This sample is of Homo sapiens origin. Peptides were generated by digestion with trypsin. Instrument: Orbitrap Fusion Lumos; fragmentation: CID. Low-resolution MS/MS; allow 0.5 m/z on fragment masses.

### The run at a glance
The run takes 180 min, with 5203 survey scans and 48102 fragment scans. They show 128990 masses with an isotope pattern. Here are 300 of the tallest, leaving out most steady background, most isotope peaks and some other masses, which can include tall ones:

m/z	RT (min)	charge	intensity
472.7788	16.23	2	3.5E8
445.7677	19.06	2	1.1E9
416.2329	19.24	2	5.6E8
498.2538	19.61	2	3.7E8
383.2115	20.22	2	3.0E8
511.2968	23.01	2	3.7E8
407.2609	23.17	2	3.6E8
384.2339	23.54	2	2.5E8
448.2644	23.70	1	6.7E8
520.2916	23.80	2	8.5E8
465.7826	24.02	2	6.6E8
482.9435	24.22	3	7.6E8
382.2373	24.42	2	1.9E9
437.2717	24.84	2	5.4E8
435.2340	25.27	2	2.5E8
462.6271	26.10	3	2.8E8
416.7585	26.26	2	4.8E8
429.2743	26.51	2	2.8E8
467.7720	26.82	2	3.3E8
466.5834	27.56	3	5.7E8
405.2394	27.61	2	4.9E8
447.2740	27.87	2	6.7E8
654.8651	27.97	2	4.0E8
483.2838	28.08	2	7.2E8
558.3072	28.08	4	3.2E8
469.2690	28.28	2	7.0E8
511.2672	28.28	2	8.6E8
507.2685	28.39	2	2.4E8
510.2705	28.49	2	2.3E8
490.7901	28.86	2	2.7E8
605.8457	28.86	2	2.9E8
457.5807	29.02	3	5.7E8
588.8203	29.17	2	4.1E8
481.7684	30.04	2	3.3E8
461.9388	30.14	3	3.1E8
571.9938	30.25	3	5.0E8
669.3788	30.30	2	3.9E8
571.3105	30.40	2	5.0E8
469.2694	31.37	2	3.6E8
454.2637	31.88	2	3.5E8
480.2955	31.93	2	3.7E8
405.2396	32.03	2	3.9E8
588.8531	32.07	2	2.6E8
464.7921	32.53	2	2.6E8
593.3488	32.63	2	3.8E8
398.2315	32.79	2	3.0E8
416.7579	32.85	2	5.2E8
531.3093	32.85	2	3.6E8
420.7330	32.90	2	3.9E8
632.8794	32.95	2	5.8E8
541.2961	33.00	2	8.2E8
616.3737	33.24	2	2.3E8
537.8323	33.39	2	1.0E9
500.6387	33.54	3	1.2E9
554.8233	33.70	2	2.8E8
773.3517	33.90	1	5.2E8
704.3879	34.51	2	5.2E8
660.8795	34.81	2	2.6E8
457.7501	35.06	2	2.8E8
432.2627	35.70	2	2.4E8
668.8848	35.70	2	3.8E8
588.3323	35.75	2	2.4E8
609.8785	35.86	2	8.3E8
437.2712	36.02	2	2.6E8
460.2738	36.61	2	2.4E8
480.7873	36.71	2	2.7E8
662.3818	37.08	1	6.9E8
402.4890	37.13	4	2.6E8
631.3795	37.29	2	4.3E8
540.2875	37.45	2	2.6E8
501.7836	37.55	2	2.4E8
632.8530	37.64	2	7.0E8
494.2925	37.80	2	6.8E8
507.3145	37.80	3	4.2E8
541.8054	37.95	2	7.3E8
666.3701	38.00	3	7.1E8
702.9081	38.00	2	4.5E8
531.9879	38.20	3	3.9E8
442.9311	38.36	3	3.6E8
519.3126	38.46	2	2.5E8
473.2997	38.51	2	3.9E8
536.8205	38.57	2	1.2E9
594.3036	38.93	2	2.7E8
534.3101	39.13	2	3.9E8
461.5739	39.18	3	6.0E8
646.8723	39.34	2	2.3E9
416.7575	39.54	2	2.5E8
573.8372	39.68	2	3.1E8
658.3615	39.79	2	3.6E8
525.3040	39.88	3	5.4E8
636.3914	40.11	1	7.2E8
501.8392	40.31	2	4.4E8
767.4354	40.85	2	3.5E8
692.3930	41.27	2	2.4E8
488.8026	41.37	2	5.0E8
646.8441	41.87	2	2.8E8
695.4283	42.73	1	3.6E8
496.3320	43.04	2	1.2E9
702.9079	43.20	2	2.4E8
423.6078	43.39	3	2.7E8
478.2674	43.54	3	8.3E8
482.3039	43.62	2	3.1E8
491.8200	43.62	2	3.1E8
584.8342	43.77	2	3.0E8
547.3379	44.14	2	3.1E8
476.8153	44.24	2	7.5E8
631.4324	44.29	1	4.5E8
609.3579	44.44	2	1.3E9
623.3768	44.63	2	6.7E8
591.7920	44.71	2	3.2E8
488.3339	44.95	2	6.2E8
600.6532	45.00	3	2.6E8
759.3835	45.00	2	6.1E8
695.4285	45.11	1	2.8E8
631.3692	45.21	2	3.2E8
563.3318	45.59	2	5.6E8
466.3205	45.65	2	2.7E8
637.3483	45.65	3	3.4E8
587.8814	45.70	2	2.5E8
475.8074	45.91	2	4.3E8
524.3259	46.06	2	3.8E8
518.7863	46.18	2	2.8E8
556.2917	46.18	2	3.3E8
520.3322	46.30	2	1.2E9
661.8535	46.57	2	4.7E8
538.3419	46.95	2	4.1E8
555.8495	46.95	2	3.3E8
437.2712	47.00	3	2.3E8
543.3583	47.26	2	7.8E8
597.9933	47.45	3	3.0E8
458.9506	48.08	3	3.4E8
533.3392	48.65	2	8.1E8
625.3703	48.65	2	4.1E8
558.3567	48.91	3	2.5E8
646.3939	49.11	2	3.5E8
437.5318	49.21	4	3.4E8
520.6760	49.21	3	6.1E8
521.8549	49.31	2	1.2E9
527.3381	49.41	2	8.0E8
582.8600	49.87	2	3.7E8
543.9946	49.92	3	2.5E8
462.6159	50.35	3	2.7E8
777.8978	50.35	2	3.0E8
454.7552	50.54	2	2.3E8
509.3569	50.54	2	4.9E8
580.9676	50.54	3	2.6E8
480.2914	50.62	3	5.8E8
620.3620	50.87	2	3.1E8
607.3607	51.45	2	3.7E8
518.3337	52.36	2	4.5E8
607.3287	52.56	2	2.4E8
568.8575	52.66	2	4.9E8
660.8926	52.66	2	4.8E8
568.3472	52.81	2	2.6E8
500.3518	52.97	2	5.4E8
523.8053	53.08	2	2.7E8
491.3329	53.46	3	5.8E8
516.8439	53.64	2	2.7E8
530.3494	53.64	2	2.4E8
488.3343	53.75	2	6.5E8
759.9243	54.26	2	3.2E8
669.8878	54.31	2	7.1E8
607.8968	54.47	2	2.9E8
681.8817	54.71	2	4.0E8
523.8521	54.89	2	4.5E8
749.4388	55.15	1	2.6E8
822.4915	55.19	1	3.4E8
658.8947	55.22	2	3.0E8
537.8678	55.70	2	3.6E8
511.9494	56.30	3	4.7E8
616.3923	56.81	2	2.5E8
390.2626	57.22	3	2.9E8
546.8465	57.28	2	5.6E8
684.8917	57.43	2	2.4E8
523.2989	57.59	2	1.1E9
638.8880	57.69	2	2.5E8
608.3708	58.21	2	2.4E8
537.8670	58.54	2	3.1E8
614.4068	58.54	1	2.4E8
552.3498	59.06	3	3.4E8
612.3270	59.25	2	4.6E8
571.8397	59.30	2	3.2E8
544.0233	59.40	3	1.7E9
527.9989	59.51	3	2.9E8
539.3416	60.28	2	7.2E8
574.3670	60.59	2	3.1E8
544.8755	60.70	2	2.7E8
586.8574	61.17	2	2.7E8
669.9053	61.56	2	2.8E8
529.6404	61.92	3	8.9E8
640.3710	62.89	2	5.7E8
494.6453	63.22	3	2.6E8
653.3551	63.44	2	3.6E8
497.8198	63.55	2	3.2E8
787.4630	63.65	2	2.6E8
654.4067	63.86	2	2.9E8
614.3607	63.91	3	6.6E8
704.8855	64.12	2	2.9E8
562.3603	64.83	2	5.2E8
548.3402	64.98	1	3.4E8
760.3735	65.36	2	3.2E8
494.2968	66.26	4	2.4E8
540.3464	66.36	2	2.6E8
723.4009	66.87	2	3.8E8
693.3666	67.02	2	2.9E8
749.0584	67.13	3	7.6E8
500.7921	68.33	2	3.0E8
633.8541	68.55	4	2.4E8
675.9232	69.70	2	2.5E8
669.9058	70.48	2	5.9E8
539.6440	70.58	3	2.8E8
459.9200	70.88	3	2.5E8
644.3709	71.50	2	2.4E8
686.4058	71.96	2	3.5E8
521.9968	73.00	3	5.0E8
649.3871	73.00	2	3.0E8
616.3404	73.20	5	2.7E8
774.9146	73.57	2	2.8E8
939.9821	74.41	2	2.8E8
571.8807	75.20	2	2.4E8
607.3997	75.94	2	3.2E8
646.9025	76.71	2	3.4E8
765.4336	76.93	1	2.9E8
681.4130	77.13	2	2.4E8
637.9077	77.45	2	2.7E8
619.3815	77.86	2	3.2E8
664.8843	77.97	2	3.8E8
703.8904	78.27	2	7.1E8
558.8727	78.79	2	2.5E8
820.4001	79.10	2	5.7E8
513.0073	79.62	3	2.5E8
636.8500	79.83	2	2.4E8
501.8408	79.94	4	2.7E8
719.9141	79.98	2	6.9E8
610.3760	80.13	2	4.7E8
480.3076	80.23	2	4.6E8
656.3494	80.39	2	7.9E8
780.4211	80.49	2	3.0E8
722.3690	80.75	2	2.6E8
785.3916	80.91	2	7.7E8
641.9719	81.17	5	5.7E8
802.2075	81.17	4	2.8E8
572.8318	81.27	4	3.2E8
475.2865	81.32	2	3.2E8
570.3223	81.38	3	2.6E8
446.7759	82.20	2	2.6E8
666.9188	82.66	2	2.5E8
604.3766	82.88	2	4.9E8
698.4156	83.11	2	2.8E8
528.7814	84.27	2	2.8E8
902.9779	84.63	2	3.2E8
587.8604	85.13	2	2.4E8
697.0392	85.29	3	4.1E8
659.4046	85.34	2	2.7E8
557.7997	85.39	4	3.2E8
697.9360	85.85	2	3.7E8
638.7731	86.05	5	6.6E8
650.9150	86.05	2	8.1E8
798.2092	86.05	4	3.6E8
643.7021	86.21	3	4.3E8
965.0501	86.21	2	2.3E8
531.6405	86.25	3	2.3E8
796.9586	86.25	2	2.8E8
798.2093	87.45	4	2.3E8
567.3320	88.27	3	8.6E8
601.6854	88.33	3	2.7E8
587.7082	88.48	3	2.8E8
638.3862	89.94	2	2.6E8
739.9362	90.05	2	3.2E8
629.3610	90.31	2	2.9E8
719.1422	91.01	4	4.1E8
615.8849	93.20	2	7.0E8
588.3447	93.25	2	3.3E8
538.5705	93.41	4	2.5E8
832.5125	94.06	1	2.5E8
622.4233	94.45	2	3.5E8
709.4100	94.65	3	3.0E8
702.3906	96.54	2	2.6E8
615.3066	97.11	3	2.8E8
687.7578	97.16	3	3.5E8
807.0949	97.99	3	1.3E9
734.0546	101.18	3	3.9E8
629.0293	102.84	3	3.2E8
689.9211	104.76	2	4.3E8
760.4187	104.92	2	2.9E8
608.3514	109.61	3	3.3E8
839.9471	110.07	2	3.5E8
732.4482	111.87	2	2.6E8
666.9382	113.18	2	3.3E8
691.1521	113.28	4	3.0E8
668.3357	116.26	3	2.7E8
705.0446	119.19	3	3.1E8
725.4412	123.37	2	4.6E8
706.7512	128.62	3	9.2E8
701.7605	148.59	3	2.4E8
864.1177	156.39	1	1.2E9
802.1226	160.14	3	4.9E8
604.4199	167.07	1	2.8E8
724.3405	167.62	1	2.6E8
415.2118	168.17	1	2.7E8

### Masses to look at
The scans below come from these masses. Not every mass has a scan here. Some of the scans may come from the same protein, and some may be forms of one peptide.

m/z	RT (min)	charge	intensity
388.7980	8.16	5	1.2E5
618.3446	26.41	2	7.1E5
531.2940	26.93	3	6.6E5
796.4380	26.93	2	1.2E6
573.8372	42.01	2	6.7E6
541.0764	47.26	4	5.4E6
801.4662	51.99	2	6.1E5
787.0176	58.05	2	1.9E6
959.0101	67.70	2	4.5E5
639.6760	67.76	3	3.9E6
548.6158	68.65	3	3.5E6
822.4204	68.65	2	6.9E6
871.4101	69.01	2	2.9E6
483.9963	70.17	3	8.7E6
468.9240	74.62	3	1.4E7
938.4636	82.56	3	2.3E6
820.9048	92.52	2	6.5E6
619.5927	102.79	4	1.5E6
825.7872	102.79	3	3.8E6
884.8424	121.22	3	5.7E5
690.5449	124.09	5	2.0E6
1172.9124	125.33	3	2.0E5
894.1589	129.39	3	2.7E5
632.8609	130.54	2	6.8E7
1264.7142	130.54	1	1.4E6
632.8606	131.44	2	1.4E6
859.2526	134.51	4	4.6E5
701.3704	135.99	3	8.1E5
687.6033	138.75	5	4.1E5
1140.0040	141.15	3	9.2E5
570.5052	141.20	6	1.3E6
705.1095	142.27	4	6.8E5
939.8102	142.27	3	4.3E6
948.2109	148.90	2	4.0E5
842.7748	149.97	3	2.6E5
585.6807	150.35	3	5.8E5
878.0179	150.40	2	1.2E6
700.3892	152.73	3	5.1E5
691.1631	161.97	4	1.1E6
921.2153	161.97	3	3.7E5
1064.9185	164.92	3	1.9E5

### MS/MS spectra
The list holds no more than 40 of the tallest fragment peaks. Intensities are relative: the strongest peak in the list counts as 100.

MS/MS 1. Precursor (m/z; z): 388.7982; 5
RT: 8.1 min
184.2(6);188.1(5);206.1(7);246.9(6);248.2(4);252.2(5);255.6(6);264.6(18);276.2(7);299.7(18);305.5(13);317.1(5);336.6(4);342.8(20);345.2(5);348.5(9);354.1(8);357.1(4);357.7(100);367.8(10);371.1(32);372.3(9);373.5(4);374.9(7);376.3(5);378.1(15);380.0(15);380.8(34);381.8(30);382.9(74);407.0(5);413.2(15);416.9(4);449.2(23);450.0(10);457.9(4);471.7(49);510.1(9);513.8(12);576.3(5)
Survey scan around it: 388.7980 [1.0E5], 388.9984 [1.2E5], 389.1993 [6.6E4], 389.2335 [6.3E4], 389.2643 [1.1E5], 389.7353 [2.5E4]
Peak annotations: -
ID: no confident match

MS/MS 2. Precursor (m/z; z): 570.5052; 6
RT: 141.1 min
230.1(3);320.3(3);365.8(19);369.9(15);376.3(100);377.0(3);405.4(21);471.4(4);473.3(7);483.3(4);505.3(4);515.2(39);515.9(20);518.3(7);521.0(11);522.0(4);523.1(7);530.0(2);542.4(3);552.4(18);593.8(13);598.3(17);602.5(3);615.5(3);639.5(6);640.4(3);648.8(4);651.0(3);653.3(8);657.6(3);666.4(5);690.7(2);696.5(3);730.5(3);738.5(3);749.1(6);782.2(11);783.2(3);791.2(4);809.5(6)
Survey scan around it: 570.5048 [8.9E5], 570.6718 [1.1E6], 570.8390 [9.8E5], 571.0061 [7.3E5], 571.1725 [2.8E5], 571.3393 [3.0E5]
Peak annotations:
376.3,y_1 +K(tmt)
505.3,y_2 +E
730.5,y_4 +PQ
365.8,y_4++
515.2,y_7++ +PAM
639.5,b_5
738.5,b_6 +V
369.9,b_6++
809.5,b_7 +A
405.4,b_7++
640.4,b_5 13C
ID: (tmt)-APAVAVAPTPVQPPIIVAPVATVPAMPQEK(tmt)
Probability correct: 0.90
Protein: Ribosome-binding protein 1 (RRBP1, Q9P2E9)

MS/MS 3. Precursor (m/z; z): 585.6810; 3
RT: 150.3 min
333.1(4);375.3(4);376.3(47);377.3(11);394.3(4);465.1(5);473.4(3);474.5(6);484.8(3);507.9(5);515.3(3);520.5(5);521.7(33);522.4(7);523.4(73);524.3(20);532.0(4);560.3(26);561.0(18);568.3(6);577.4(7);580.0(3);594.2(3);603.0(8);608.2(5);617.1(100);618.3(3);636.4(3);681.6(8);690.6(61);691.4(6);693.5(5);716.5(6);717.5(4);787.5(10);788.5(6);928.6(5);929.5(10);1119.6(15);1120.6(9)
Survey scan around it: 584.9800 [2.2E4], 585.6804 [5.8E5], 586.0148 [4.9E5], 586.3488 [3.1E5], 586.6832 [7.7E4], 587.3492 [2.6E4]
Peak annotations:
376.3,y_1 +K(tmt)
523.4,y_2 +F
636.4,y_3 +L
693.5,y_4 +G
484.8,y_6++ +C(cam)D
520.5,y_7++ +A
716.5,b_4
787.5,b_5 +A
394.3,b_5++
474.5,b_6++ +C(cam)
532.0,b_7++ +D
1119.6,b_8 +G
560.3,b_8++
617.1,b_9++ +L
690.6,b_10++ +F
929.5,b_6-H2O
524.3,y_2 13C
717.5,b_4 13C
788.5,b_5 13C
1120.6,b_8 13C
ID: (tmt)-FILLAC(cam)DGLFK(tmt)
Probability correct: 0.99
Protein: Integrin-linked kinase-associated serine/threonine phosphatase 2C (ILKAP, Q9H0C8)

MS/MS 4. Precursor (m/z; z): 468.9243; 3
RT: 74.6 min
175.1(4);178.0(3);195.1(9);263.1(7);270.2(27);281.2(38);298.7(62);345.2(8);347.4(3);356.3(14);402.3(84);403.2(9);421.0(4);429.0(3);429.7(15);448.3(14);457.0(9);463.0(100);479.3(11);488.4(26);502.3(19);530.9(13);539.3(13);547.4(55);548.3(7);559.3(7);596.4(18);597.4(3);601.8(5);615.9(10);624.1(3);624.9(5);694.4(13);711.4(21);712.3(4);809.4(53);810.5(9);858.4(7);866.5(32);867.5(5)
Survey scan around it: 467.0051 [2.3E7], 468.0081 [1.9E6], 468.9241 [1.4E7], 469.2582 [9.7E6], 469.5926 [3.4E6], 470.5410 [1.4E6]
Peak annotations:
175.1,y_1 +R
345.2,y_3 +GI
402.3,y_4 +G
539.3,y_5 +H
596.4,y_6 +G
298.7,y_6++
711.4,y_7 +D
356.3,y_7++
858.4,y_8 +F
429.7,y_8++
479.3,y_9++ +V
448.3,b_2 +(tmt)-FA
547.4,b_3 +V
694.4,b_4 +F
809.4,b_5 +D
866.5,b_6 +G
502.3,b_7++ +H
530.9,b_8++ +G
559.3,b_9++ +G
615.9,b_10++ +I
270.2,y_5++ or y_2-H2O
463.0,prec-H2O+++
403.2,y_4 13C
548.3,b_3 13C
597.4,y_6 13C
712.3,y_7 13C
810.5,b_5 13C
867.5,b_6 13C
ID: (tmt)-FAVFDGHGGIR
Probability correct: 0.99
Protein: Integrin-linked kinase-associated serine/threonine phosphatase 2C (ILKAP, Q9H0C8)

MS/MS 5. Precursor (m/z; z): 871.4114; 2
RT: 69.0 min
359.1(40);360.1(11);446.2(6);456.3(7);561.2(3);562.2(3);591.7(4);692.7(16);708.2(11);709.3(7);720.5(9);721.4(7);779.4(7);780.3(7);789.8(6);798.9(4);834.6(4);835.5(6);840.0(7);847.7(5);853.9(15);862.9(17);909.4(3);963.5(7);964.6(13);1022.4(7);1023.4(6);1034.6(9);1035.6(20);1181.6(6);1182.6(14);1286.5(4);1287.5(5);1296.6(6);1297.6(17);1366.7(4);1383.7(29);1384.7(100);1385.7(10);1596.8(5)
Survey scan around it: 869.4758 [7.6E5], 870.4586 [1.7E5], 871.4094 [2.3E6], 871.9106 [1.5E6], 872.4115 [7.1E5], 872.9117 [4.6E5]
Peak annotations:
359.1,y_3 +PDQ
446.2,y_4 +S
561.2,y_5 +D
708.2,y_6 +M(ox)
779.4,y_7 +A
1022.4,y_9 +NE
1286.5,y_11 +TY
456.3,b_2 +(tmt)-II
720.5,b_4 +TY
834.6,b_5 +N
963.5,b_6 +E
1034.6,b_7 +A
1181.6,b_8 +M(ox)
1296.6,b_9 +D
1383.7,b_10 +S
1366.7,b_10-NH3
360.1,y_3 13C
1023.4,y_9 13C
ID: (tmt)-IITYNEAM(ox)DSPDQ
Probability correct: 0.99
Protein: FMR1-interacting protein NUFIP2 (NUFIP2, Q7Z417)

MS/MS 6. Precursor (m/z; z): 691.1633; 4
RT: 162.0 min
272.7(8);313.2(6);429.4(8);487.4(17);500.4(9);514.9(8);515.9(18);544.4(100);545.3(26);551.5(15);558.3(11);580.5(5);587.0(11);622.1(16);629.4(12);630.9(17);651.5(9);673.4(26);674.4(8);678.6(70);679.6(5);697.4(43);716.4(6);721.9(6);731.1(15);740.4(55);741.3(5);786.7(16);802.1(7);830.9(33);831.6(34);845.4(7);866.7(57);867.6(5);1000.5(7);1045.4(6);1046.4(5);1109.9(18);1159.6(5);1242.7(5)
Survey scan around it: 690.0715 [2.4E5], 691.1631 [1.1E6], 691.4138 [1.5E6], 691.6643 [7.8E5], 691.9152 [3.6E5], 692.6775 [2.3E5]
Peak annotations:
544.4,y_3 +PAK(tmt)
272.7,y_3++
673.4,y_4 +E
515.9,y_5++ +K(tmt)
551.5,y_6++ +A
587.0,y_7++ +A
651.5,y_8++ +E
802.1,y_11++ +TIS
697.4,b_5
1159.6,b_9
580.5,b_9++
630.9,b_10++ +T
731.1,b_12++ +IS
830.9,b_14++ +EA
866.7,b_15++ +A
1045.4,b_16++ +K(tmt)
1109.9,b_17++ +E
429.4,y_2-H2O
1242.7,b_10-H2O
678.6,b_11-H2O++
721.9,b_12-H2O++
786.7,b_13-H2O++
622.1,b_10-H2O++ or y_13+++
545.3,y_3 13C
674.4,y_4 13C
ID: (tmt)-LGALLDSFITISEAAK(tmt)EPAK(tmt)
Probability correct: 0.99
Protein: Protein CUSTOS (CUSTOS, Q96C57)

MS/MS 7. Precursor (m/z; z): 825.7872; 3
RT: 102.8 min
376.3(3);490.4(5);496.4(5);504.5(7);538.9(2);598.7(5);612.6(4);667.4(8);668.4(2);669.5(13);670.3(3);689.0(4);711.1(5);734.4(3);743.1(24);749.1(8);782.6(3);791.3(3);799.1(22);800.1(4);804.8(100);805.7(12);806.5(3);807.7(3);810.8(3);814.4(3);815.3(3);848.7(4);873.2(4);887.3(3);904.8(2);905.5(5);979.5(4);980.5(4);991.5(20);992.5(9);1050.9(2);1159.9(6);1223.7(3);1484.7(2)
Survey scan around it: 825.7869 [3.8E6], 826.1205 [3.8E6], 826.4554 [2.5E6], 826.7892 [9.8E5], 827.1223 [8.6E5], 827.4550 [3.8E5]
Peak annotations:
376.3,y_1 +K(tmt)
504.5,y_2 +Q
667.4,y_3 +Y
991.5,y_6 +PNL
496.4,y_6++
749.1,y_10++
734.4,b_2 +(tmt)-K(tmt)F
979.5,b_4 +MN
490.4,b_4++
538.9,b_5++ +P
1223.7,b_6 +F
612.6,b_6++
669.5,b_7++ +N
1484.7,b_8 +M(ox)
743.1,b_8++
791.3,b_9++ +P
782.6,b_9-H2O++
668.4,y_3 13C
992.5,y_6 13C
ID: (tmt)-K(tmt)FMNPFNM(ox)PNLYQK(tmt)
Probability correct: 0.99
Protein: Stress-induced-phosphoprotein 1 (STIP1, P31948)

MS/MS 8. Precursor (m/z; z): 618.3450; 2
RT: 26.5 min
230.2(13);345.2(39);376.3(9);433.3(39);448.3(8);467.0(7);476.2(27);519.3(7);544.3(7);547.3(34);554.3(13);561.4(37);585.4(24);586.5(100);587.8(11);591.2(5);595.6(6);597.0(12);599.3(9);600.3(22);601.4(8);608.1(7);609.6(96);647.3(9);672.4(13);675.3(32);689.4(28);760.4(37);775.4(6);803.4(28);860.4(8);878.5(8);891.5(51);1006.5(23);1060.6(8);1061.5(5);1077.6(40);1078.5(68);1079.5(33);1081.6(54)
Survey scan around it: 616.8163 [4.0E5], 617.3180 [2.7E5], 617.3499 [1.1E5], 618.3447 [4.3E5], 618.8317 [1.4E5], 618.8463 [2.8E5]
Peak annotations:
376.3,y_1 +K(tmt)
433.3,y_2 +G
561.4,y_3 +Q
689.4,y_4 +Q
760.4,y_5 +A
891.5,y_6 +M
345.2,b_1 +(tmt)-D
476.2,b_2 +M
547.3,b_3 +A
675.3,b_4 +Q
803.4,b_5 +Q
860.4,b_6 +G
544.3,y_3-NH3
672.4,y_4-NH3
448.3,a_2
519.3,a_3
647.3,a_4
775.4,a_5
609.6,prec-H2O++
ID: (tmt)-DMAQQGK(tmt)
Probability correct: 0.99
Protein: Claspin (CLSPN, Q9HAW4)

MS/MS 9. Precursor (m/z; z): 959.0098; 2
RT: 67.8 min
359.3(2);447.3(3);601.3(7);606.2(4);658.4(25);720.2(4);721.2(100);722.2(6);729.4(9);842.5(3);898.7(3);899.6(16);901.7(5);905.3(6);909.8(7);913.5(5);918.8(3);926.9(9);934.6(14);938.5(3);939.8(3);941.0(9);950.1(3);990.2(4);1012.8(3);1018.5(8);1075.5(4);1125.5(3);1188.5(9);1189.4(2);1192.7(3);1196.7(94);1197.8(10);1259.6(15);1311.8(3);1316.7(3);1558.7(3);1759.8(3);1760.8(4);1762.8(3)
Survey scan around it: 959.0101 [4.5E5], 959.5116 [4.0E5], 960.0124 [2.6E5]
Peak annotations:
447.3,y_2 +AK(tmt)
601.3,y_4 +PG
658.4,y_5 +G
729.4,y_6 +A
842.5,y_7 +L
899.6,y_8 +G
1196.7,y_11 +PSL
1311.8,y_12 +D
1558.7,y_14 +SC(cam)
606.2,b_3 +(tmt)-ESC(cam)
721.2,b_4 +D
905.3,b_6 +PS
1018.5,b_7 +L
1075.5,b_8 +G
1188.5,b_9 +L
1259.6,b_10 +A
1316.7,b_11 +G
950.1,prec-H2O++
722.2,b_4 13C
1189.4,b_9 13C
1197.8,y_11 13C
ID: (tmt)-ESC(cam)DPSLGLAGPGAK(tmt)
Probability correct: 0.99
Protein: Transforming acidic coiled-coil-containing protein 1 (TACC1, O75410)

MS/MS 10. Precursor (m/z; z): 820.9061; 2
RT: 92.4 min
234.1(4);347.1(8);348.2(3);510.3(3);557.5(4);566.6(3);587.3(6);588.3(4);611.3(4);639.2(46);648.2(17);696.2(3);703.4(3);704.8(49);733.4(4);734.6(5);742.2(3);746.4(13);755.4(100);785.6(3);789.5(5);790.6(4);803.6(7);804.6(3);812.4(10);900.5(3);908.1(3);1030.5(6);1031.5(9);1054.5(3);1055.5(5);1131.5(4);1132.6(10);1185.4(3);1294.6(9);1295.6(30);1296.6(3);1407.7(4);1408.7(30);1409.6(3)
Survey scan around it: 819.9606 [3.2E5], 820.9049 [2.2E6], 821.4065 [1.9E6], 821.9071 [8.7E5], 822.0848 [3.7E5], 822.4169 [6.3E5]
Peak annotations:
234.1,y_2 +TN
347.1,y_3 +I
510.3,y_4 +Y
611.3,y_5 +T
742.2,y_6 +M
1054.5,y_9 +PTN
587.3,b_3 +(tmt)-ELD
785.6,b_5 +PT
1030.5,b_7 +NM
1131.5,b_8 +T
1294.6,b_9 +Y
1407.7,b_10 +I
ID: (tmt)-ELDPTNMTYITN
Probability correct: 0.90
Protein: Stress-induced-phosphoprotein 1 (STIP1, P31948)

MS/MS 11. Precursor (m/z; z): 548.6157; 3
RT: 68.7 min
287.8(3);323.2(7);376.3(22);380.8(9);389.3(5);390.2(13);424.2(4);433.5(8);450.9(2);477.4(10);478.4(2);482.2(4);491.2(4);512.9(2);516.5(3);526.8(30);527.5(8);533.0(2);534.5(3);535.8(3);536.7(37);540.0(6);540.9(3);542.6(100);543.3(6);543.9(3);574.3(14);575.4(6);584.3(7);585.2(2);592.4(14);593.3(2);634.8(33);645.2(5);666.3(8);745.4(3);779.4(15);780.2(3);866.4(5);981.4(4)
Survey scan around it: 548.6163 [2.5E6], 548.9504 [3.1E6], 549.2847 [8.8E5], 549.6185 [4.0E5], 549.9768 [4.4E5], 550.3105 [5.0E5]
Peak annotations:
376.3,y_1 +K(tmt)
477.4,y_2 +T
592.4,y_3 +D
390.2,b_1 +(tmt)-C(cam)
666.3,b_3 +FE
779.4,b_4 +I
866.4,b_5 +S
981.4,b_6 +D
491.2,b_6++
526.8,b_7++ +A
584.3,b_8++ +D
634.8,b_9++ +T
574.3,y_3-H2O
380.8,y_5-H2O++
482.2,b_6-H2O++
542.6,prec-H2O+++
478.4,y_2 13C
593.3,y_3 13C
780.2,b_4 13C
ID: (tmt)-C(cam)FEISDADTK(tmt)
Probability correct: 0.99
Protein: Serine/threonine-protein kinase PLK1 (PLK1, P53350)

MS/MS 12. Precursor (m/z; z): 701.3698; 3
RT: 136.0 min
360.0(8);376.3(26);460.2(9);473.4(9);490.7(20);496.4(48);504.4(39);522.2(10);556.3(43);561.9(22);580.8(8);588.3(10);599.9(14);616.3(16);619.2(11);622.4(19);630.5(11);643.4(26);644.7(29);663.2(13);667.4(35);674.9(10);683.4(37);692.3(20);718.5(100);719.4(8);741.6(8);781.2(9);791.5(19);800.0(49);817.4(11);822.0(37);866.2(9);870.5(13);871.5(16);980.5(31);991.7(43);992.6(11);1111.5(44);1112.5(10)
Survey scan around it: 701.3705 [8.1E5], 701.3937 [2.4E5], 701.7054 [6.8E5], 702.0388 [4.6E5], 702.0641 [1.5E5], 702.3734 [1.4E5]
Relative to scan 7, this peptide measures about 373.25 Da lighter. Recurring here: scan 7's y_1, y_2, y_3, y_6 and y_6++. Shifted by that mass, divided by the ion's charge: that scan's b_8 to 1111.5 (b_7 here), b_8++ to 556.3 (b_7++ here).
Peak annotations:
376.3,y_1 +K(tmt)
504.4,y_2 +Q
667.4,y_3 +Y
991.7,y_6 +PNL
496.4,y_6++
561.9,y_7++ +M
619.2,y_8++ +N
692.3,y_9++ +F
622.4,b_3 +(tmt)-FMN
980.5,b_6 +PFN
490.7,b_6++
1111.5,b_7 +M
556.3,b_7++
718.5,b_10++ +PNL
800.0,b_11++ +Y
992.6,y_6 13C
1112.5,b_7 13C
ID: (tmt)-FMNPFNMPNLYQK(tmt)
Probability correct: 0.99
Protein: Stress-induced-phosphoprotein 1 (STIP1, P31948)

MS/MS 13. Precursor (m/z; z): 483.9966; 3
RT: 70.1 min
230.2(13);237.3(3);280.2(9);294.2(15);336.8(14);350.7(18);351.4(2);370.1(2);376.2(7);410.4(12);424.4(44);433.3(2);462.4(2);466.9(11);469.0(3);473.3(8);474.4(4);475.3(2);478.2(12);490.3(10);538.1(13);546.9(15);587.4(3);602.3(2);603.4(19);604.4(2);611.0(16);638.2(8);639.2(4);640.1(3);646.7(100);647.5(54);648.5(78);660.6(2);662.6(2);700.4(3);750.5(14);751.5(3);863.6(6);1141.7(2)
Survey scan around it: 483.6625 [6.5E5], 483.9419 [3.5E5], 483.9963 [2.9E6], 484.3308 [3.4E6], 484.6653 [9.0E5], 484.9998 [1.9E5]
Peak annotations:
433.3,y_2 +GK(tmt)
490.3,y_3 +G
603.4,y_4 +I
750.5,y_5 +F
863.6,y_6 +L
587.4,b_1 +(tmt)-K(tmt)
700.4,b_2 +L
350.7,b_2++
424.4,b_3++ +F
538.1,b_6++ +IGG
473.3,y_3-NH3
294.2,b_1++ or y_4-NH3++
478.2,prec-H2O+++
604.4,y_4 13C
751.5,y_5 13C
ID: (tmt)-K(tmt)LFIGGK(tmt)
Probability correct: 0.99
Protein: Methylmalonate-semialdehyde/malonate-semialdehyde dehydrogenase [acylating], mitochondrial (ALDH6A1, Q02252)

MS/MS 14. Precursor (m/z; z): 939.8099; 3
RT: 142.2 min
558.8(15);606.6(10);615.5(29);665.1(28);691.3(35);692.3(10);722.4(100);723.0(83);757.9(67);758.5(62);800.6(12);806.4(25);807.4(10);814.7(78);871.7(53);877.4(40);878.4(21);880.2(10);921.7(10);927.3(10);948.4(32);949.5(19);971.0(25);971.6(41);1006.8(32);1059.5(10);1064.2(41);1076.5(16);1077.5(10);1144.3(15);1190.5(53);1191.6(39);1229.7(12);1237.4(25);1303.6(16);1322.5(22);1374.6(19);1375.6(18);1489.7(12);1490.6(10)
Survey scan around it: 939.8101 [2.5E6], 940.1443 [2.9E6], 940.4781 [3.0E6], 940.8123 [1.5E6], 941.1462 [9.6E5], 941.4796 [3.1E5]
Peak annotations:
691.3,y_5
806.4,y_6 +D
877.4,y_7 +A
948.4,y_8 +A
1076.5,y_9 +Q
1190.5,y_10 +N
1303.6,y_11 +I
1374.6,y_12 +A
1489.7,y_13 +D
558.8,b_8++
1229.7,b_9 +I
615.5,b_9++
665.1,b_10++ +V
722.4,b_11++ +D
757.9,b_12++ +A
814.7,b_13++ +I
871.7,b_14++ +N
971.0,b_16++ +QA
1006.8,b_17++ +A
1064.2,b_18++ +D
1144.3,b_19++ +C(cam)
1237.4,b_20++ +W
1322.5,b_22++ +GI
1059.5,y_9-NH3
921.7,y_17-H2O++
692.3,y_5 13C
807.4,y_6 13C
878.4,y_7 13C
949.5,y_8 13C
1077.5,y_9 13C
1191.6,y_10 13C
1375.6,y_12 13C
1490.6,y_13 13C
ID: (tmt)-ERESLNASIVDAINQAADC(cam)WGIR
Probability correct: 0.99
Protein: Stomatin-like protein 2, mitochondrial (STOML2, Q9UJZ1)

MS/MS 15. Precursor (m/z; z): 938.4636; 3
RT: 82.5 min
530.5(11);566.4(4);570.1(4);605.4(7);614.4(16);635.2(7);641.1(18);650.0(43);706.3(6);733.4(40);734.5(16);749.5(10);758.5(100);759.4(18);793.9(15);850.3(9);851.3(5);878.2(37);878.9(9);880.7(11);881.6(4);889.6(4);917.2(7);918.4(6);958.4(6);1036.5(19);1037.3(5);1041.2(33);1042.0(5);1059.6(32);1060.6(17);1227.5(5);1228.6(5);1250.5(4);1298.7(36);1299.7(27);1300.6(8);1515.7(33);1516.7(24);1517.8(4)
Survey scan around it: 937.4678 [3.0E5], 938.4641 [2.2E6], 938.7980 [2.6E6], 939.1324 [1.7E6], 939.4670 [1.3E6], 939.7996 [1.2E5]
Peak annotations:
635.2,y_5
706.3,y_6 +A
850.3,y_8 +GS
1036.5,y_10 +GE
1250.5,y_12 +TL
1515.7,y_15 +PPA
758.5,y_15++
793.9,y_16++ +A
878.2,y_18++ +PA
1041.2,y_21++ +PQT
733.4,b_5
958.4,b_7 +PQ
1059.6,b_8 +T
530.5,b_8++
1227.5,b_10 +PA
614.4,b_10++
1298.7,b_11 +A
650.0,b_11++
889.6,b_16++
749.5,y_15-H2O++
880.7,b_16-H2O++
734.5,b_5 13C
851.3,y_8 13C
1037.3,y_10 13C
1060.6,b_8 13C
1228.6,b_10 13C
1299.7,b_11 13C
1516.7,y_15 13C
ID: (tmt)-TPSAFPQTPAAPPATLGEGSADTEDR
Probability correct: 0.90
Protein: Histone-lysine N-methyltransferase EHMT1 (EHMT1, Q9H9B1)

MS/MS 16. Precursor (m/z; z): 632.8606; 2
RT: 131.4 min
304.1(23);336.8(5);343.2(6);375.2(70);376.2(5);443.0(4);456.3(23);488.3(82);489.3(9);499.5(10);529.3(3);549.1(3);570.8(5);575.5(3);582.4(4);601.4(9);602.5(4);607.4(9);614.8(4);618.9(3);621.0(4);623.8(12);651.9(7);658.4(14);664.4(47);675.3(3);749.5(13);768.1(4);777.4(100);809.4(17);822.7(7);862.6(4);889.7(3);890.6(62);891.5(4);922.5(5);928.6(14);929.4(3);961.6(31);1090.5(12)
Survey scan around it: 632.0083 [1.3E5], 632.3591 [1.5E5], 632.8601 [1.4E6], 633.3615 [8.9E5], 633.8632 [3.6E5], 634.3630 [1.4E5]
Peak annotations:
304.1,y_2 +ER
375.2,y_3 +A
488.3,y_4 +L
601.4,y_5 +L
658.4,y_6 +G
809.4,y_7 +C(triox)
922.5,y_8 +L
343.2,b_1 +(tmt)-L
456.3,b_2 +L
607.4,b_3 +C(triox)
664.4,b_4 +G
777.4,b_5 +L
890.6,b_6 +L
961.6,b_7 +A
1090.5,b_8 +E
749.5,a_5
862.6,a_6
623.8,prec-H2O++
376.2,y_3 13C
489.3,y_4 13C
602.5,y_5 13C
891.5,b_6 13C
ID: (tmt)-LLC(triox)GLLAER
Probability correct: 0.90
Protein: Macrophage migration inhibitory factor (MIF, P14174)

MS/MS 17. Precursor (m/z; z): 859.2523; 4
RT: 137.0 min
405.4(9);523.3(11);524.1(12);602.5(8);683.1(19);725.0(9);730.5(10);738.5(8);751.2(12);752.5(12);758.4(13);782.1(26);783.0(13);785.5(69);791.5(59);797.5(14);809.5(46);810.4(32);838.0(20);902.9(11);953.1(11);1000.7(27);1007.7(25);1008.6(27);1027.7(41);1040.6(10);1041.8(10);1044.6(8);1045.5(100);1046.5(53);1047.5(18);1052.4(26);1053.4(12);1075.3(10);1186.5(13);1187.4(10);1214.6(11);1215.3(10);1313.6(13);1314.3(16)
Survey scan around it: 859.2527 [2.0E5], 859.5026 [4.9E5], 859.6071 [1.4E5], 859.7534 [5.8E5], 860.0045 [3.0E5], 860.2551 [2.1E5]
Against scan 2, the neutral mass is about 15.99 Da heavier. Recurring here: scan 2's b_6, b_7, b_7++ and y_4. Shifted by that mass, divided by the ion's charge: that scan's y_7++ to 523.3.
Peak annotations:
730.5,y_4
1045.5,y_7 +PAM(ox)
523.3,y_7++
1052.4,y_18++
1214.6,y_21++ +PVQ
1313.6,y_23++ +PT
738.5,b_6
809.5,b_7 +A
405.4,b_7++
1007.7,b_9 +PT
791.5,b_7-H2O
1046.5,y_7 13C
ID: (tmt)-APAVAVAPTPVQPPIIVAPVATVPAM(ox)PQEK(tmt)
Probability correct: 0.60
Protein: Ribosome-binding protein 1 (RRBP1, Q9P2E9), if the peptide is right

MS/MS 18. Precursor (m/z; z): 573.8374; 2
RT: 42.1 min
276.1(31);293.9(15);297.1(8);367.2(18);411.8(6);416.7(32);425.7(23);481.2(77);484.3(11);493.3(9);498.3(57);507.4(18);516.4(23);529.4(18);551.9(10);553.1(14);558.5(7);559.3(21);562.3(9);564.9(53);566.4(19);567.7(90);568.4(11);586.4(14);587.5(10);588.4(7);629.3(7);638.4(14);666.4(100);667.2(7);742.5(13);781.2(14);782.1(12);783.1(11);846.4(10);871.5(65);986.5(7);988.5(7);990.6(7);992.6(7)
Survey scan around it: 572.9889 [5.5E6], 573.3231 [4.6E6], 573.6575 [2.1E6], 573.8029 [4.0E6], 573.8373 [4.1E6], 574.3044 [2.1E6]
Peak annotations:
276.1,y_2 +TR
367.2,y_6++
846.4,y_7 +I
629.3,b_4
742.5,b_5 +L
871.5,b_6 +E
564.9,prec-H2O++
ID: (tmt)-AINTLETR
Probability correct: 0.65
Protein: Golgin subfamily A member 1 (GOLGA1, Q92805), if the peptide is right

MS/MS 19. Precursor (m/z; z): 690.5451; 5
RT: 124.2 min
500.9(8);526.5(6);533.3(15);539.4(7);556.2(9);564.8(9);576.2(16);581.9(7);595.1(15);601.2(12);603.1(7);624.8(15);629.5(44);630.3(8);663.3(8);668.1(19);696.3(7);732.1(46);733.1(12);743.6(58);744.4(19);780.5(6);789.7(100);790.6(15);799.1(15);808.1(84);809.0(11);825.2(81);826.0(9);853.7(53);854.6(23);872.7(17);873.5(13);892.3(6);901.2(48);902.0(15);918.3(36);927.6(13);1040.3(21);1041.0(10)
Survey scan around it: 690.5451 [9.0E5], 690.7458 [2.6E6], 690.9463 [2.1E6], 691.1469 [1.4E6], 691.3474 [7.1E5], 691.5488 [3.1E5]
Peak annotations:
500.9,y_7++
564.8,y_8++ +Q
629.5,y_9++ +E
743.6,y_11++ +DL
808.1,y_12++ +E
901.2,y_14++ +GE
601.2,y_14+++
624.8,y_15+++ +A
663.3,y_16+++ +D
668.1,b_10++
696.3,b_11++ +G
732.1,b_12++ +A
789.7,b_13++ +D
825.2,b_14++ +A
853.7,b_15++ +G
918.3,b_16++ +E
1040.3,b_18++ +ED
872.7,y_13++ or y_6
ID: (tmt)-DILVDLGHLEGADAGEEDLEQQFHYHLR
Probability correct: 0.99
Protein: Mid1-interacting protein 1 (MID1IP1, Q9NPA3)

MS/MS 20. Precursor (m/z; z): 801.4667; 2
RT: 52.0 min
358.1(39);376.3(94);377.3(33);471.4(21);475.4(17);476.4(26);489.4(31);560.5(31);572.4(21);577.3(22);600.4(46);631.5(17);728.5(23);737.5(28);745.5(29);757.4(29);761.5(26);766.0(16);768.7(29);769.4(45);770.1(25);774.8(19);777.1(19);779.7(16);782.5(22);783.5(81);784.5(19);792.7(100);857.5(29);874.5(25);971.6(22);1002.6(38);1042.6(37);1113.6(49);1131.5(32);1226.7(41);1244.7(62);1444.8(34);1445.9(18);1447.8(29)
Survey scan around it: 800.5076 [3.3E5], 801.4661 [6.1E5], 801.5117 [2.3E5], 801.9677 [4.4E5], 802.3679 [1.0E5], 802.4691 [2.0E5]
Peak annotations:
376.3,y_1 +K(tmt)
489.4,y_2 +L
560.5,y_3 +A
631.5,y_4 +A
745.5,y_5 +N
874.5,y_6 +E
1002.6,y_7 +Q
1131.5,y_8 +E
1244.7,y_9 +L
358.1,b_1 +(tmt)-Q
471.4,b_2 +L
600.4,b_3 +E
857.5,b_5 +QE
971.6,b_6 +N
1042.6,b_7 +A
1113.6,b_8 +A
1226.7,b_9 +L
572.4,a_3
728.5,b_4 or y_5-NH3
792.7,prec-H2O++
377.3,y_1 13C
ID: (tmt)-QLEQENAALK(tmt)
Probability correct: 0.99
Protein: Golgin subfamily A member 1 (GOLGA1, Q92805)

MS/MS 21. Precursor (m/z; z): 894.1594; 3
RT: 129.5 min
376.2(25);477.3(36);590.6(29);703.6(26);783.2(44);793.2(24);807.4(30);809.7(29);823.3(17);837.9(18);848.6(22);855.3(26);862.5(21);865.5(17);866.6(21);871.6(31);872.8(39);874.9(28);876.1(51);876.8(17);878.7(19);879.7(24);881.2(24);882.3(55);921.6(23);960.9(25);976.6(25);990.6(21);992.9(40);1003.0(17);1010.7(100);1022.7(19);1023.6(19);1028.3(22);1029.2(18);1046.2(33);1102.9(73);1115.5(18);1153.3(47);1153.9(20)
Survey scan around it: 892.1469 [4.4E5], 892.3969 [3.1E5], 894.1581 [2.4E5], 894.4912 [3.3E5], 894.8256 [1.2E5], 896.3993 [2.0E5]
Peak annotations:
376.2,y_1 +K(tmt)
477.3,y_2 +T
703.6,y_4 +IL
866.6,y_5 +Y
1010.7,y_7 +GS
1046.2,b_18++
1102.9,b_19++ +L
1153.3,b_20++ +T
848.6,y_5-H2O
976.6,y_16-H2O++
879.7,b_7-H2O
590.6,y_3 or b_10-H2O++
ID: (tmt)-LGPDVSVGENC(cam)IISGSYILTK(tmt)
Probability correct: 0.90
Protein: Fucose-1-phosphate guanylyltransferase (FPGT, O14772)

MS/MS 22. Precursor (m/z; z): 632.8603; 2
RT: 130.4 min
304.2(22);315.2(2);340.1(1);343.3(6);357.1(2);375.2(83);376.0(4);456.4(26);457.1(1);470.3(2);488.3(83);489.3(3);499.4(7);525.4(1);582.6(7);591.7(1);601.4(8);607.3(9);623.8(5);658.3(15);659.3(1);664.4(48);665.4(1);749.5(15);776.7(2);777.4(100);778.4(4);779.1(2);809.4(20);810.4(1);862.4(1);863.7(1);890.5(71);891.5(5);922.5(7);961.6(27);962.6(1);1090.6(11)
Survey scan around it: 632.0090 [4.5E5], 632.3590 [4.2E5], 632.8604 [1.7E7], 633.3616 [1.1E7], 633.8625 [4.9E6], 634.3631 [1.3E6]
The same precursor as scan 16. The peaks in common include that scan's b_8, y_2, y_3, y_4, y_5, y_6, y_7 and y_8.
Peak annotations:
304.2,y_2 +ER
375.2,y_3 +A
488.3,y_4 +L
601.4,y_5 +L
658.3,y_6 +G
809.4,y_7 +C(triox)
922.5,y_8 +L
343.3,b_1 +(tmt)-L
456.4,b_2 +L
607.3,b_3 +C(triox)
664.4,b_4 +G
777.4,b_5 +L
890.5,b_6 +L
961.6,b_7 +A
1090.6,b_8 +E
470.3,y_4-H2O
315.2,a_1
749.5,a_5
623.8,prec-H2O++
376.0,y_3 13C
489.3,y_4 13C
659.3,y_6 13C
665.4,b_4 13C
778.4,b_5 13C
810.4,y_7 13C
891.5,b_6 13C
962.6,b_7 13C
ID: (tmt)-LLC(triox)GLLAER
Probability correct: 0.90
Protein: Macrophage migration inhibitory factor (MIF, P14174)

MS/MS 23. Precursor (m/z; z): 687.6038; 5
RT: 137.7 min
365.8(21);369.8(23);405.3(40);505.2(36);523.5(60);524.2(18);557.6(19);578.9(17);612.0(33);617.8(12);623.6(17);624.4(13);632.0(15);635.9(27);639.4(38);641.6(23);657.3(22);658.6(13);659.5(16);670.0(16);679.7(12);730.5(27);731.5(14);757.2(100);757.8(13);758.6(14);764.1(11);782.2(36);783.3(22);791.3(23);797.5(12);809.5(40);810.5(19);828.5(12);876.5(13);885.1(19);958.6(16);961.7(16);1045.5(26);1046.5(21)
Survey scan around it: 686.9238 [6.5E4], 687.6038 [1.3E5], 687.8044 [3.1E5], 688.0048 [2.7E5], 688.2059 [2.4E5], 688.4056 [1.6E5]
Compared with scan 2, this peptide measures about 16.00 Da heavier. Shared peaks include scan 2's b_5, b_7, b_7++, y_2, y_4 and y_4++. Shifted by that mass, divided by the ion's charge: that scan's y_7++ to 523.5.
Peak annotations:
505.2,y_2 +EK(tmt)
730.5,y_4 +PQ
365.8,y_4++
1045.5,y_7 +PAM(ox)
523.5,y_7++
623.6,y_9++ +TV
757.2,y_12++ +PVA
639.4,b_5
809.5,b_7 +VA
405.3,b_7++
876.5,b_16++
961.7,b_18++ +VA
731.5,y_4 13C
810.5,b_7 13C
1046.5,y_7 13C
ID: (tmt)-APAVAVAPTPVQPPIIVAPVATVPAM(ox)PQEK(tmt)
Probability correct: 0.90
Protein: Ribosome-binding protein 1 (RRBP1, Q9P2E9)

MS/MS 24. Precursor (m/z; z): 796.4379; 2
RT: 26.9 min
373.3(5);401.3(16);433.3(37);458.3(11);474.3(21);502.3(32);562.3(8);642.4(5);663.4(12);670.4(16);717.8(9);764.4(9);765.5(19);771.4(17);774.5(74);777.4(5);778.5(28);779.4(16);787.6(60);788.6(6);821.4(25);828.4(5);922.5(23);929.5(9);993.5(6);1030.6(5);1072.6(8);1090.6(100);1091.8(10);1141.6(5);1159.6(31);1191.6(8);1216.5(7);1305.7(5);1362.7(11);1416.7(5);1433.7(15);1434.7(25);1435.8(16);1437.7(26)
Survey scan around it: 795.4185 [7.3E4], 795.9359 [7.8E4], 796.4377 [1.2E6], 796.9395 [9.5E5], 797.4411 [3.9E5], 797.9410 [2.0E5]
Peak annotations:
433.3,y_2 +GK(tmt)
562.3,y_3 +Q(deam)
663.4,y_4 +T
764.4,y_5 +T
821.4,y_6 +G
922.5,y_7 +T
993.5,y_8 +A
1090.6,y_9 +P
1191.6,y_10 +T
1305.7,y_11 +N
401.3,b_2 +(tmt)-GN
502.3,b_3 +T
670.4,b_5 +PA
771.4,b_6 +T
828.4,b_7 +G
929.5,b_8 +T
1030.6,b_9 +T
1159.6,b_10 +Q(deam)
1216.5,b_11 +G
1072.6,y_9-H2O
1141.6,b_10-H2O
373.3,a_2
474.3,a_3
642.4,a_5
787.6,prec-H2O++
ID: (tmt)-GNTPATGTTQ(deam)GK(tmt)
Probability correct: 0.99
Protein: Ribosome-binding protein 1 (RRBP1, Q9P2E9)

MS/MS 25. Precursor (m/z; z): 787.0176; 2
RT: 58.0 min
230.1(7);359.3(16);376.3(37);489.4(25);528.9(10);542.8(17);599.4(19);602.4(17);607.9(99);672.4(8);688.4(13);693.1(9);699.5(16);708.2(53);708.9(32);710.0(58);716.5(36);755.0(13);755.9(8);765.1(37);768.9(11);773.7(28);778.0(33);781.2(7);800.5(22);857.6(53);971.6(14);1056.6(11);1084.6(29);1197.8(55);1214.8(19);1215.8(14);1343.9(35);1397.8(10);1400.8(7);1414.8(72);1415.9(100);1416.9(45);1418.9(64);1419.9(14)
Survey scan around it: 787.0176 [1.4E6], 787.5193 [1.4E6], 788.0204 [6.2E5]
Peak annotations:
376.3,y_1 +K(tmt)
489.4,y_2 +L
602.4,y_3 +L
800.5,y_5 +PT
857.6,y_6 +G
1214.8,y_7 +K(tmt)
607.9,y_7++
716.5,b_2 +(tmt)-EK(tmt)
773.7,b_3 +G
971.6,b_5 +PT
1084.6,b_6 +L
542.8,b_6++
1197.8,b_7 +L
699.5,b_2-NH3
688.4,a_2
1056.6,a_6
359.3,b_1 or y_1-NH3
778.0,prec-H2O++
1215.8,y_7 13C
ID: (tmt)-EK(tmt)GPTLLK(tmt)
Probability correct: 0.99
Protein: Ribosome-binding protein 1 (RRBP1, Q9P2E9)

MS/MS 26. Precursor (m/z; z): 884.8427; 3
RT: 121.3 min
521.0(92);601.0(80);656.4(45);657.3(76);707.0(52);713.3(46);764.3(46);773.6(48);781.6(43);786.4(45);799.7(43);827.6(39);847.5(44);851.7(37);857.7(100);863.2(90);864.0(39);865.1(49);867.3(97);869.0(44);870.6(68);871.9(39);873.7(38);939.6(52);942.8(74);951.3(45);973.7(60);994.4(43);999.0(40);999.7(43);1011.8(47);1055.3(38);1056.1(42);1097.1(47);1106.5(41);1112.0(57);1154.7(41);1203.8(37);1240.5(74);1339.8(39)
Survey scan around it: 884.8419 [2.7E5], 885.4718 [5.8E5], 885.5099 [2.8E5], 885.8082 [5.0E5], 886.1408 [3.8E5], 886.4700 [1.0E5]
Peak annotations:
656.4,y_6
939.6,y_9 +GLI
1339.8,y_13
521.0,b_5++
601.0,b_6++ +C(cam)
707.0,b_8++ +IV
857.7,b_11++ +GED
942.8,b_13++ +GL
999.0,b_14++ +I
1056.1,b_15++ +L
1106.5,b_16++ +T
1154.7,b_17++ +P
ID: (tmt)-K(tmt)QLPDC(cam)IVGEDGLILTPLGR
Probability correct: 0.99
Protein: Sphingomyelin phosphodiesterase 4 (SMPD4, Q9NXE4)

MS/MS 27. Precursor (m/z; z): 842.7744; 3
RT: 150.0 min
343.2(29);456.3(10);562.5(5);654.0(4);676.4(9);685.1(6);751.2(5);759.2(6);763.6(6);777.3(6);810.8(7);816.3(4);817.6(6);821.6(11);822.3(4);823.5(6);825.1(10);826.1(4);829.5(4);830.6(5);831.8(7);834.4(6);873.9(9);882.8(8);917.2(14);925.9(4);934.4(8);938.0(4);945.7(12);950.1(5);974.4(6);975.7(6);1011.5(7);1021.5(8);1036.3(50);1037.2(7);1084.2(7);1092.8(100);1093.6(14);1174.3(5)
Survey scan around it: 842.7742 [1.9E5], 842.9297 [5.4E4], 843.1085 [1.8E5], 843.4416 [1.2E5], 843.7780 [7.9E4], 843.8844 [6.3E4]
Peak annotations:
343.2,y_3 +PAR
456.3,y_4 +I
676.4,y_6 +GY
763.6,y_7 +S
1011.5,y_9 +FT
685.1,b_10++
831.8,b_12++ +FF
925.9,b_14++ +TS
1036.3,b_16++ +GY
1092.8,b_17++ +I
917.2,b_14-H2O++
945.7,b_15-H2O++
873.9,b_13-H2O++ or b_13-NH3++
ID: (tmt)-PTINELLNDEFFTSGYIPAR
Probability correct: 0.90
Protein: Serine/threonine-protein kinase PLK1 (PLK1, P53350)

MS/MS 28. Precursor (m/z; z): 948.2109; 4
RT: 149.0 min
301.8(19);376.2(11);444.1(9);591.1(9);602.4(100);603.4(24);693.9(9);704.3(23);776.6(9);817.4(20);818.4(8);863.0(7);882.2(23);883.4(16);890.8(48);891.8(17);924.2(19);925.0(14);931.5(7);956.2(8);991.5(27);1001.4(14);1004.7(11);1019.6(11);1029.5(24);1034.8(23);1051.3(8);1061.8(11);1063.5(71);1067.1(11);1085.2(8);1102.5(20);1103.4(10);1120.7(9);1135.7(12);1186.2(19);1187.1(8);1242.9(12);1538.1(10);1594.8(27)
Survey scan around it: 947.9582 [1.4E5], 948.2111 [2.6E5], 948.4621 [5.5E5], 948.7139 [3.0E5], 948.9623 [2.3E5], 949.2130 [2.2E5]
Peak annotations: -
ID: no confident match

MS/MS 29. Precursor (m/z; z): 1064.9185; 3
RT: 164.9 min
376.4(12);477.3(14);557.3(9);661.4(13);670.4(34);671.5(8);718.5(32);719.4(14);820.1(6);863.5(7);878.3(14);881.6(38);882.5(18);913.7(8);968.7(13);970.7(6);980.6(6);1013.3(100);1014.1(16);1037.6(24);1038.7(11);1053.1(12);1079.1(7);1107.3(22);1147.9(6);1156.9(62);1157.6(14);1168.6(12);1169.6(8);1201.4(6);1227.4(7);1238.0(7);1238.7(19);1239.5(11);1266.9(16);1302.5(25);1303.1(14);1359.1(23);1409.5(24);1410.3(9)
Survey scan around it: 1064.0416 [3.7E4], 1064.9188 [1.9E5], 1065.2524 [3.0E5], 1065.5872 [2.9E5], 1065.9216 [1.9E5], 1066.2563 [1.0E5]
Peak annotations:
376.4,y_1 +K(tmt)
477.3,y_2 +T
661.4,y_4 +AL
718.5,y_5 +G
881.6,y_6 +Y
980.6,y_7 +V
1037.6,y_8 +G
1168.6,y_9 +M
557.3,b_3 +(tmt)-TIL
670.4,b_4 +L
913.7,b_16++
1013.3,b_18++ +QA
1079.1,b_19++ +M
1107.3,b_20++ +G
1156.9,b_21++ +V
1238.0,b_22++ +Y
1266.9,b_23++ +G
1302.5,b_24++ +A
1359.1,b_25++ +L
1409.5,b_26++ +T
863.5,y_6-H2O
878.3,y_15++ or b_15++
968.7,b_7 or b_17-H2O++
671.5,b_4 13C
719.4,y_5 13C
882.5,y_6 13C
1038.7,y_8 13C
1169.6,y_9 13C
ID: (tmt)-TILLPSNPGDVTSMVAQAMGVYGALTK(tmt)
Probability correct: 0.99
Protein: Stomatin-like protein 2, mitochondrial (STOML2, Q9UJZ1)

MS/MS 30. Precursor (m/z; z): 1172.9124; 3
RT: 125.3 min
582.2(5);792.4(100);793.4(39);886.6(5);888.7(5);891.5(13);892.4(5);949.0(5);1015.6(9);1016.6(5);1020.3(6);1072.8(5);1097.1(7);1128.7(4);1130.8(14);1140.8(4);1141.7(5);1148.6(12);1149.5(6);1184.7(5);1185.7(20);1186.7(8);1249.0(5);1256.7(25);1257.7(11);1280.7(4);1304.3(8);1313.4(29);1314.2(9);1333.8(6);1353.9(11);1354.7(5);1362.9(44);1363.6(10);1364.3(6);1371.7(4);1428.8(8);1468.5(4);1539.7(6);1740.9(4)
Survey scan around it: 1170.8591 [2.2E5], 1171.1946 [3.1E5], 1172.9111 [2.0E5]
Peak annotations:
582.2,y_4
792.4,y_6 +PL
891.5,y_7 +V
1020.3,y_8 +E
1148.6,y_9 +Q
1130.8,y_20++
886.6,b_7
1015.6,b_8 +E
1185.7,b_10 +GL
1256.7,b_11 +A
1371.7,b_12 +N(deam)
1428.8,b_13 +G
1184.7,b_22++
1313.4,b_24++ +QE
1362.9,b_25++ +V
1304.3,b_24-H2O++
1353.9,b_25-H2O++
793.4,y_6 13C
892.4,y_7 13C
1016.6,b_8 13C
1149.5,y_9 13C
1186.7,b_10 13C
1257.7,b_11 13C
ID: (tmt)-GILSSQAEGLAN(deam)GPDVLETDGLQEVPLC(cam)SC(cam)R as its M+1 isotope
Probability correct: 0.90
Protein: Histone-lysine N-methyltransferase EHMT1 (EHMT1, Q9H9B1)

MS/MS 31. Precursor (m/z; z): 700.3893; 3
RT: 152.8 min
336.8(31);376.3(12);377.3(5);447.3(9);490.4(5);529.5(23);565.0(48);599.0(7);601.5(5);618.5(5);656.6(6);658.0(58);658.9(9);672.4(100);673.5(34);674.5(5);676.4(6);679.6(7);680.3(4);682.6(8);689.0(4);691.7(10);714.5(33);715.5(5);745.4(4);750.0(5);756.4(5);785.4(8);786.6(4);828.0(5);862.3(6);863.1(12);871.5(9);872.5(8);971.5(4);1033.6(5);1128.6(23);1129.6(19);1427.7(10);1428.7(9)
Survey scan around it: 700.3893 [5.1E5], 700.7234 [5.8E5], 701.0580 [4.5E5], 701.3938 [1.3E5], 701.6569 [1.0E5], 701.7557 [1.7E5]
Peak annotations:
376.3,y_1 +K(tmt)
447.3,y_2 +A
672.4,y_4 +PQ
336.8,y_4++
785.4,y_5 +L
971.5,y_6 +W
871.5,b_5
529.5,b_6++ +W
1128.6,b_7 +A
565.0,b_7++
658.0,b_8++ +W
1427.7,b_9 +L
714.5,b_9++
862.3,b_12++ +PQA
673.5,y_4 13C
786.6,y_5 13C
1129.6,b_7 13C
1428.7,b_9 13C
ID: (tmt)-AYPFYWAWLPQAK(tmt)
Probability correct: 0.99
Protein: Phosphatidylinositol 4-kinase type 2-alpha (PI4K2A, Q9BTU6)

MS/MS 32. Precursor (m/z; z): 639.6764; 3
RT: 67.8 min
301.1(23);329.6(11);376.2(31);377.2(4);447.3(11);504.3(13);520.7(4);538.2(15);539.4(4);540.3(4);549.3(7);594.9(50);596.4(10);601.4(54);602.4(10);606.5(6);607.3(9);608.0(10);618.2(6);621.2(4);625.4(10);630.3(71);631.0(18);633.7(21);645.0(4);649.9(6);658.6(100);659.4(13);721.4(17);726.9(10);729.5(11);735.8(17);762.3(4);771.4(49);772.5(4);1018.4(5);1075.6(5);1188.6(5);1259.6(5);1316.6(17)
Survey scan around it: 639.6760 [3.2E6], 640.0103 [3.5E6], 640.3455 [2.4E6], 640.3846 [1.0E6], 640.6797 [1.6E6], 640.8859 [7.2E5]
Same neutral mass as scan 9, at another charge and at about the same time. The peaks in common include scan 9's b_7, b_8, b_9, b_10, b_11, y_2, y_4 and y_6.
Peak annotations:
376.2,y_1 +K(tmt)
447.3,y_2 +A
504.3,y_3 +G
601.4,y_4 +P
301.1,y_4++
329.6,y_5++ +G
729.5,y_6 +A
606.5,b_3 +(tmt)-ESC(cam)
721.4,b_4 +D
1018.4,b_7 +PSL
1075.6,b_8 +G
538.2,b_8++
1188.6,b_9 +L
594.9,b_9++
1259.6,b_10 +A
630.3,b_10++
1316.6,b_11 +G
735.8,b_13++ +PG
771.4,b_14++ +A
649.9,b_11-H2O++
726.9,b_13-H2O++
762.3,b_14-H2O++
658.6,y_5 or b_11++
633.7,prec-H2O+++
377.2,y_1 13C
602.4,y_4 13C
ID: (tmt)-ESC(cam)DPSLGLAGPGAK(tmt)
Probability correct: 0.99
Protein: Transforming acidic coiled-coil-containing protein 1 (TACC1, O75410)

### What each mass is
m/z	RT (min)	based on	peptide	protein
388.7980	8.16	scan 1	unknown	-
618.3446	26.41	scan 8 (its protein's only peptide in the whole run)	(tmt)-DMAQQGK(tmt)	CLSPN (rests on one peptide)
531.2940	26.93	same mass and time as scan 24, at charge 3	(tmt)-GNTPATGTTQ(deam)GK(tmt)	RRBP1
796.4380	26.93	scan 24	(tmt)-GNTPATGTTQ(deam)GK(tmt)	RRBP1
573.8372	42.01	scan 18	(tmt)-AINTLETR (uncertain)	GOLGA1, if the peptide is right
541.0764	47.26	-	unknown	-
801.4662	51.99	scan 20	(tmt)-QLEQENAALK(tmt)	GOLGA1
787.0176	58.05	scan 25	(tmt)-EK(tmt)GPTLLK(tmt)	RRBP1
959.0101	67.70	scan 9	(tmt)-ESC(cam)DPSLGLAGPGAK(tmt)	TACC1
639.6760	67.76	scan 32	(tmt)-ESC(cam)DPSLGLAGPGAK(tmt)	TACC1
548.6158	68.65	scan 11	(tmt)-C(cam)FEISDADTK(tmt)	PLK1
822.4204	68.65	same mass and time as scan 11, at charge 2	(tmt)-C(cam)FEISDADTK(tmt)	PLK1
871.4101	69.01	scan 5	(tmt)-IITYNEAM(ox)DSPDQ	NUFIP2
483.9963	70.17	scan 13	(tmt)-K(tmt)LFIGGK(tmt)	ALDH6A1
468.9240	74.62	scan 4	(tmt)-FAVFDGHGGIR	ILKAP
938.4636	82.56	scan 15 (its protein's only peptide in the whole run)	(tmt)-TPSAFPQTPAAPPATLGEGSADTEDR	EHMT1 (rests on one peptide)
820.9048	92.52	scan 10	(tmt)-ELDPTNMTYITN	STIP1
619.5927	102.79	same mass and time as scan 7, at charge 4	(tmt)-K(tmt)FMNPFNM(ox)PNLYQK(tmt)	STIP1
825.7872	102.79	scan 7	(tmt)-K(tmt)FMNPFNM(ox)PNLYQK(tmt)	STIP1
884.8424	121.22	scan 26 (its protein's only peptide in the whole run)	(tmt)-K(tmt)QLPDC(cam)IVGEDGLILTPLGR	SMPD4 (rests on one peptide)
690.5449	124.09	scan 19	(tmt)-DILVDLGHLEGADAGEEDLEQQFHYHLR	MID1IP1
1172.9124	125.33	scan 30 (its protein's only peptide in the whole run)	(tmt)-GILSSQAEGLAN(deam)GPDVLETDGLQEVPLC(cam)SC(cam)R as its M+1 isotope	EHMT1 (rests on one peptide)
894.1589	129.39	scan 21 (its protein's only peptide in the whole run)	(tmt)-LGPDVSVGENC(cam)IISGSYILTK(tmt)	FPGT (rests on one peptide)
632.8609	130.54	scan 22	(tmt)-LLC(triox)GLLAER	MIF
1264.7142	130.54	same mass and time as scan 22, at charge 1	(tmt)-LLC(triox)GLLAER	MIF
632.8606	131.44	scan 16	(tmt)-LLC(triox)GLLAER	MIF
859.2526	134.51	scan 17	(tmt)-APAVAVAPTPVQPPIIVAPVATVPAM(ox)PQEK(tmt) (uncertain)	RRBP1, if the peptide is right
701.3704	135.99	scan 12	(tmt)-FMNPFNMPNLYQK(tmt)	STIP1
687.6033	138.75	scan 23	(tmt)-APAVAVAPTPVQPPIIVAPVATVPAM(ox)PQEK(tmt)	RRBP1
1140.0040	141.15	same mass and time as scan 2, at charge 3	(tmt)-APAVAVAPTPVQPPIIVAPVATVPAMPQEK(tmt)	RRBP1
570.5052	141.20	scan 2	(tmt)-APAVAVAPTPVQPPIIVAPVATVPAMPQEK(tmt)	RRBP1
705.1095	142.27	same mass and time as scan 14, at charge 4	(tmt)-ERESLNASIVDAINQAADC(cam)WGIR	STOML2
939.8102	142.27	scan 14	(tmt)-ERESLNASIVDAINQAADC(cam)WGIR	STOML2
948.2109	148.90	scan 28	unknown	-
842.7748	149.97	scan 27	(tmt)-PTINELLNDEFFTSGYIPAR	PLK1
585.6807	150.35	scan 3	(tmt)-FILLAC(cam)DGLFK(tmt)	ILKAP
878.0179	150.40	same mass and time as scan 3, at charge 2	(tmt)-FILLAC(cam)DGLFK(tmt)	ILKAP
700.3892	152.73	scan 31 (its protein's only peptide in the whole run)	(tmt)-AYPFYWAWLPQAK(tmt)	PI4K2A (rests on one peptide)
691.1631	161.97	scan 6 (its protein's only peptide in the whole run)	(tmt)-LGALLDSFITISEAAK(tmt)EPAK(tmt)	CUSTOS (rests on one peptide)
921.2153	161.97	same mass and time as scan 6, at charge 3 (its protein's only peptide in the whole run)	(tmt)-LGALLDSFITISEAAK(tmt)EPAK(tmt)	CUSTOS (rests on one peptide)
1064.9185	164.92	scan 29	(tmt)-TILLPSNPGDVTSMVAQAMGVYGALTK(tmt)	STOML2

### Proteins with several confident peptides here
- Scans 2, 23, 24 and 25: 3 peptides of Ribosome-binding protein 1 (RRBP1, Q9P2E9). These scans cover residues 102-131, 189-200 and 1091-1098 of its 1410 residues. Scan 17 may belong here too.
- Scans 3 and 4: 2 peptides of Integrin-linked kinase-associated serine/threonine phosphatase 2C (ILKAP, Q9H0C8). These scans cover residues 148-158 and 320-330 of its 392 residues.
- Scans 7, 10 and 12: 3 peptides of Stress-induced-phosphoprotein 1 (STIP1, P31948). These scans cover residues 123-136 and 253-264 of its 543 residues.
- Scans 11 and 27: 2 peptides of Serine/threonine-protein kinase PLK1 (PLK1, P53350). These scans cover residues 67-76 and 294-313 of its 603 residues.
- Scans 14 and 29: 2 peptides of Stomatin-like protein 2, mitochondrial (STOML2, Q9UJZ1). These scans cover residues 149-171 and 295-321 of its 356 residues.
- Scans 15 and 30: 2 peptides of Histone-lysine N-methyltransferase EHMT1 (EHMT1, Q9H9B1). These scans cover residues 164-189 and 493-523 of its 1298 residues.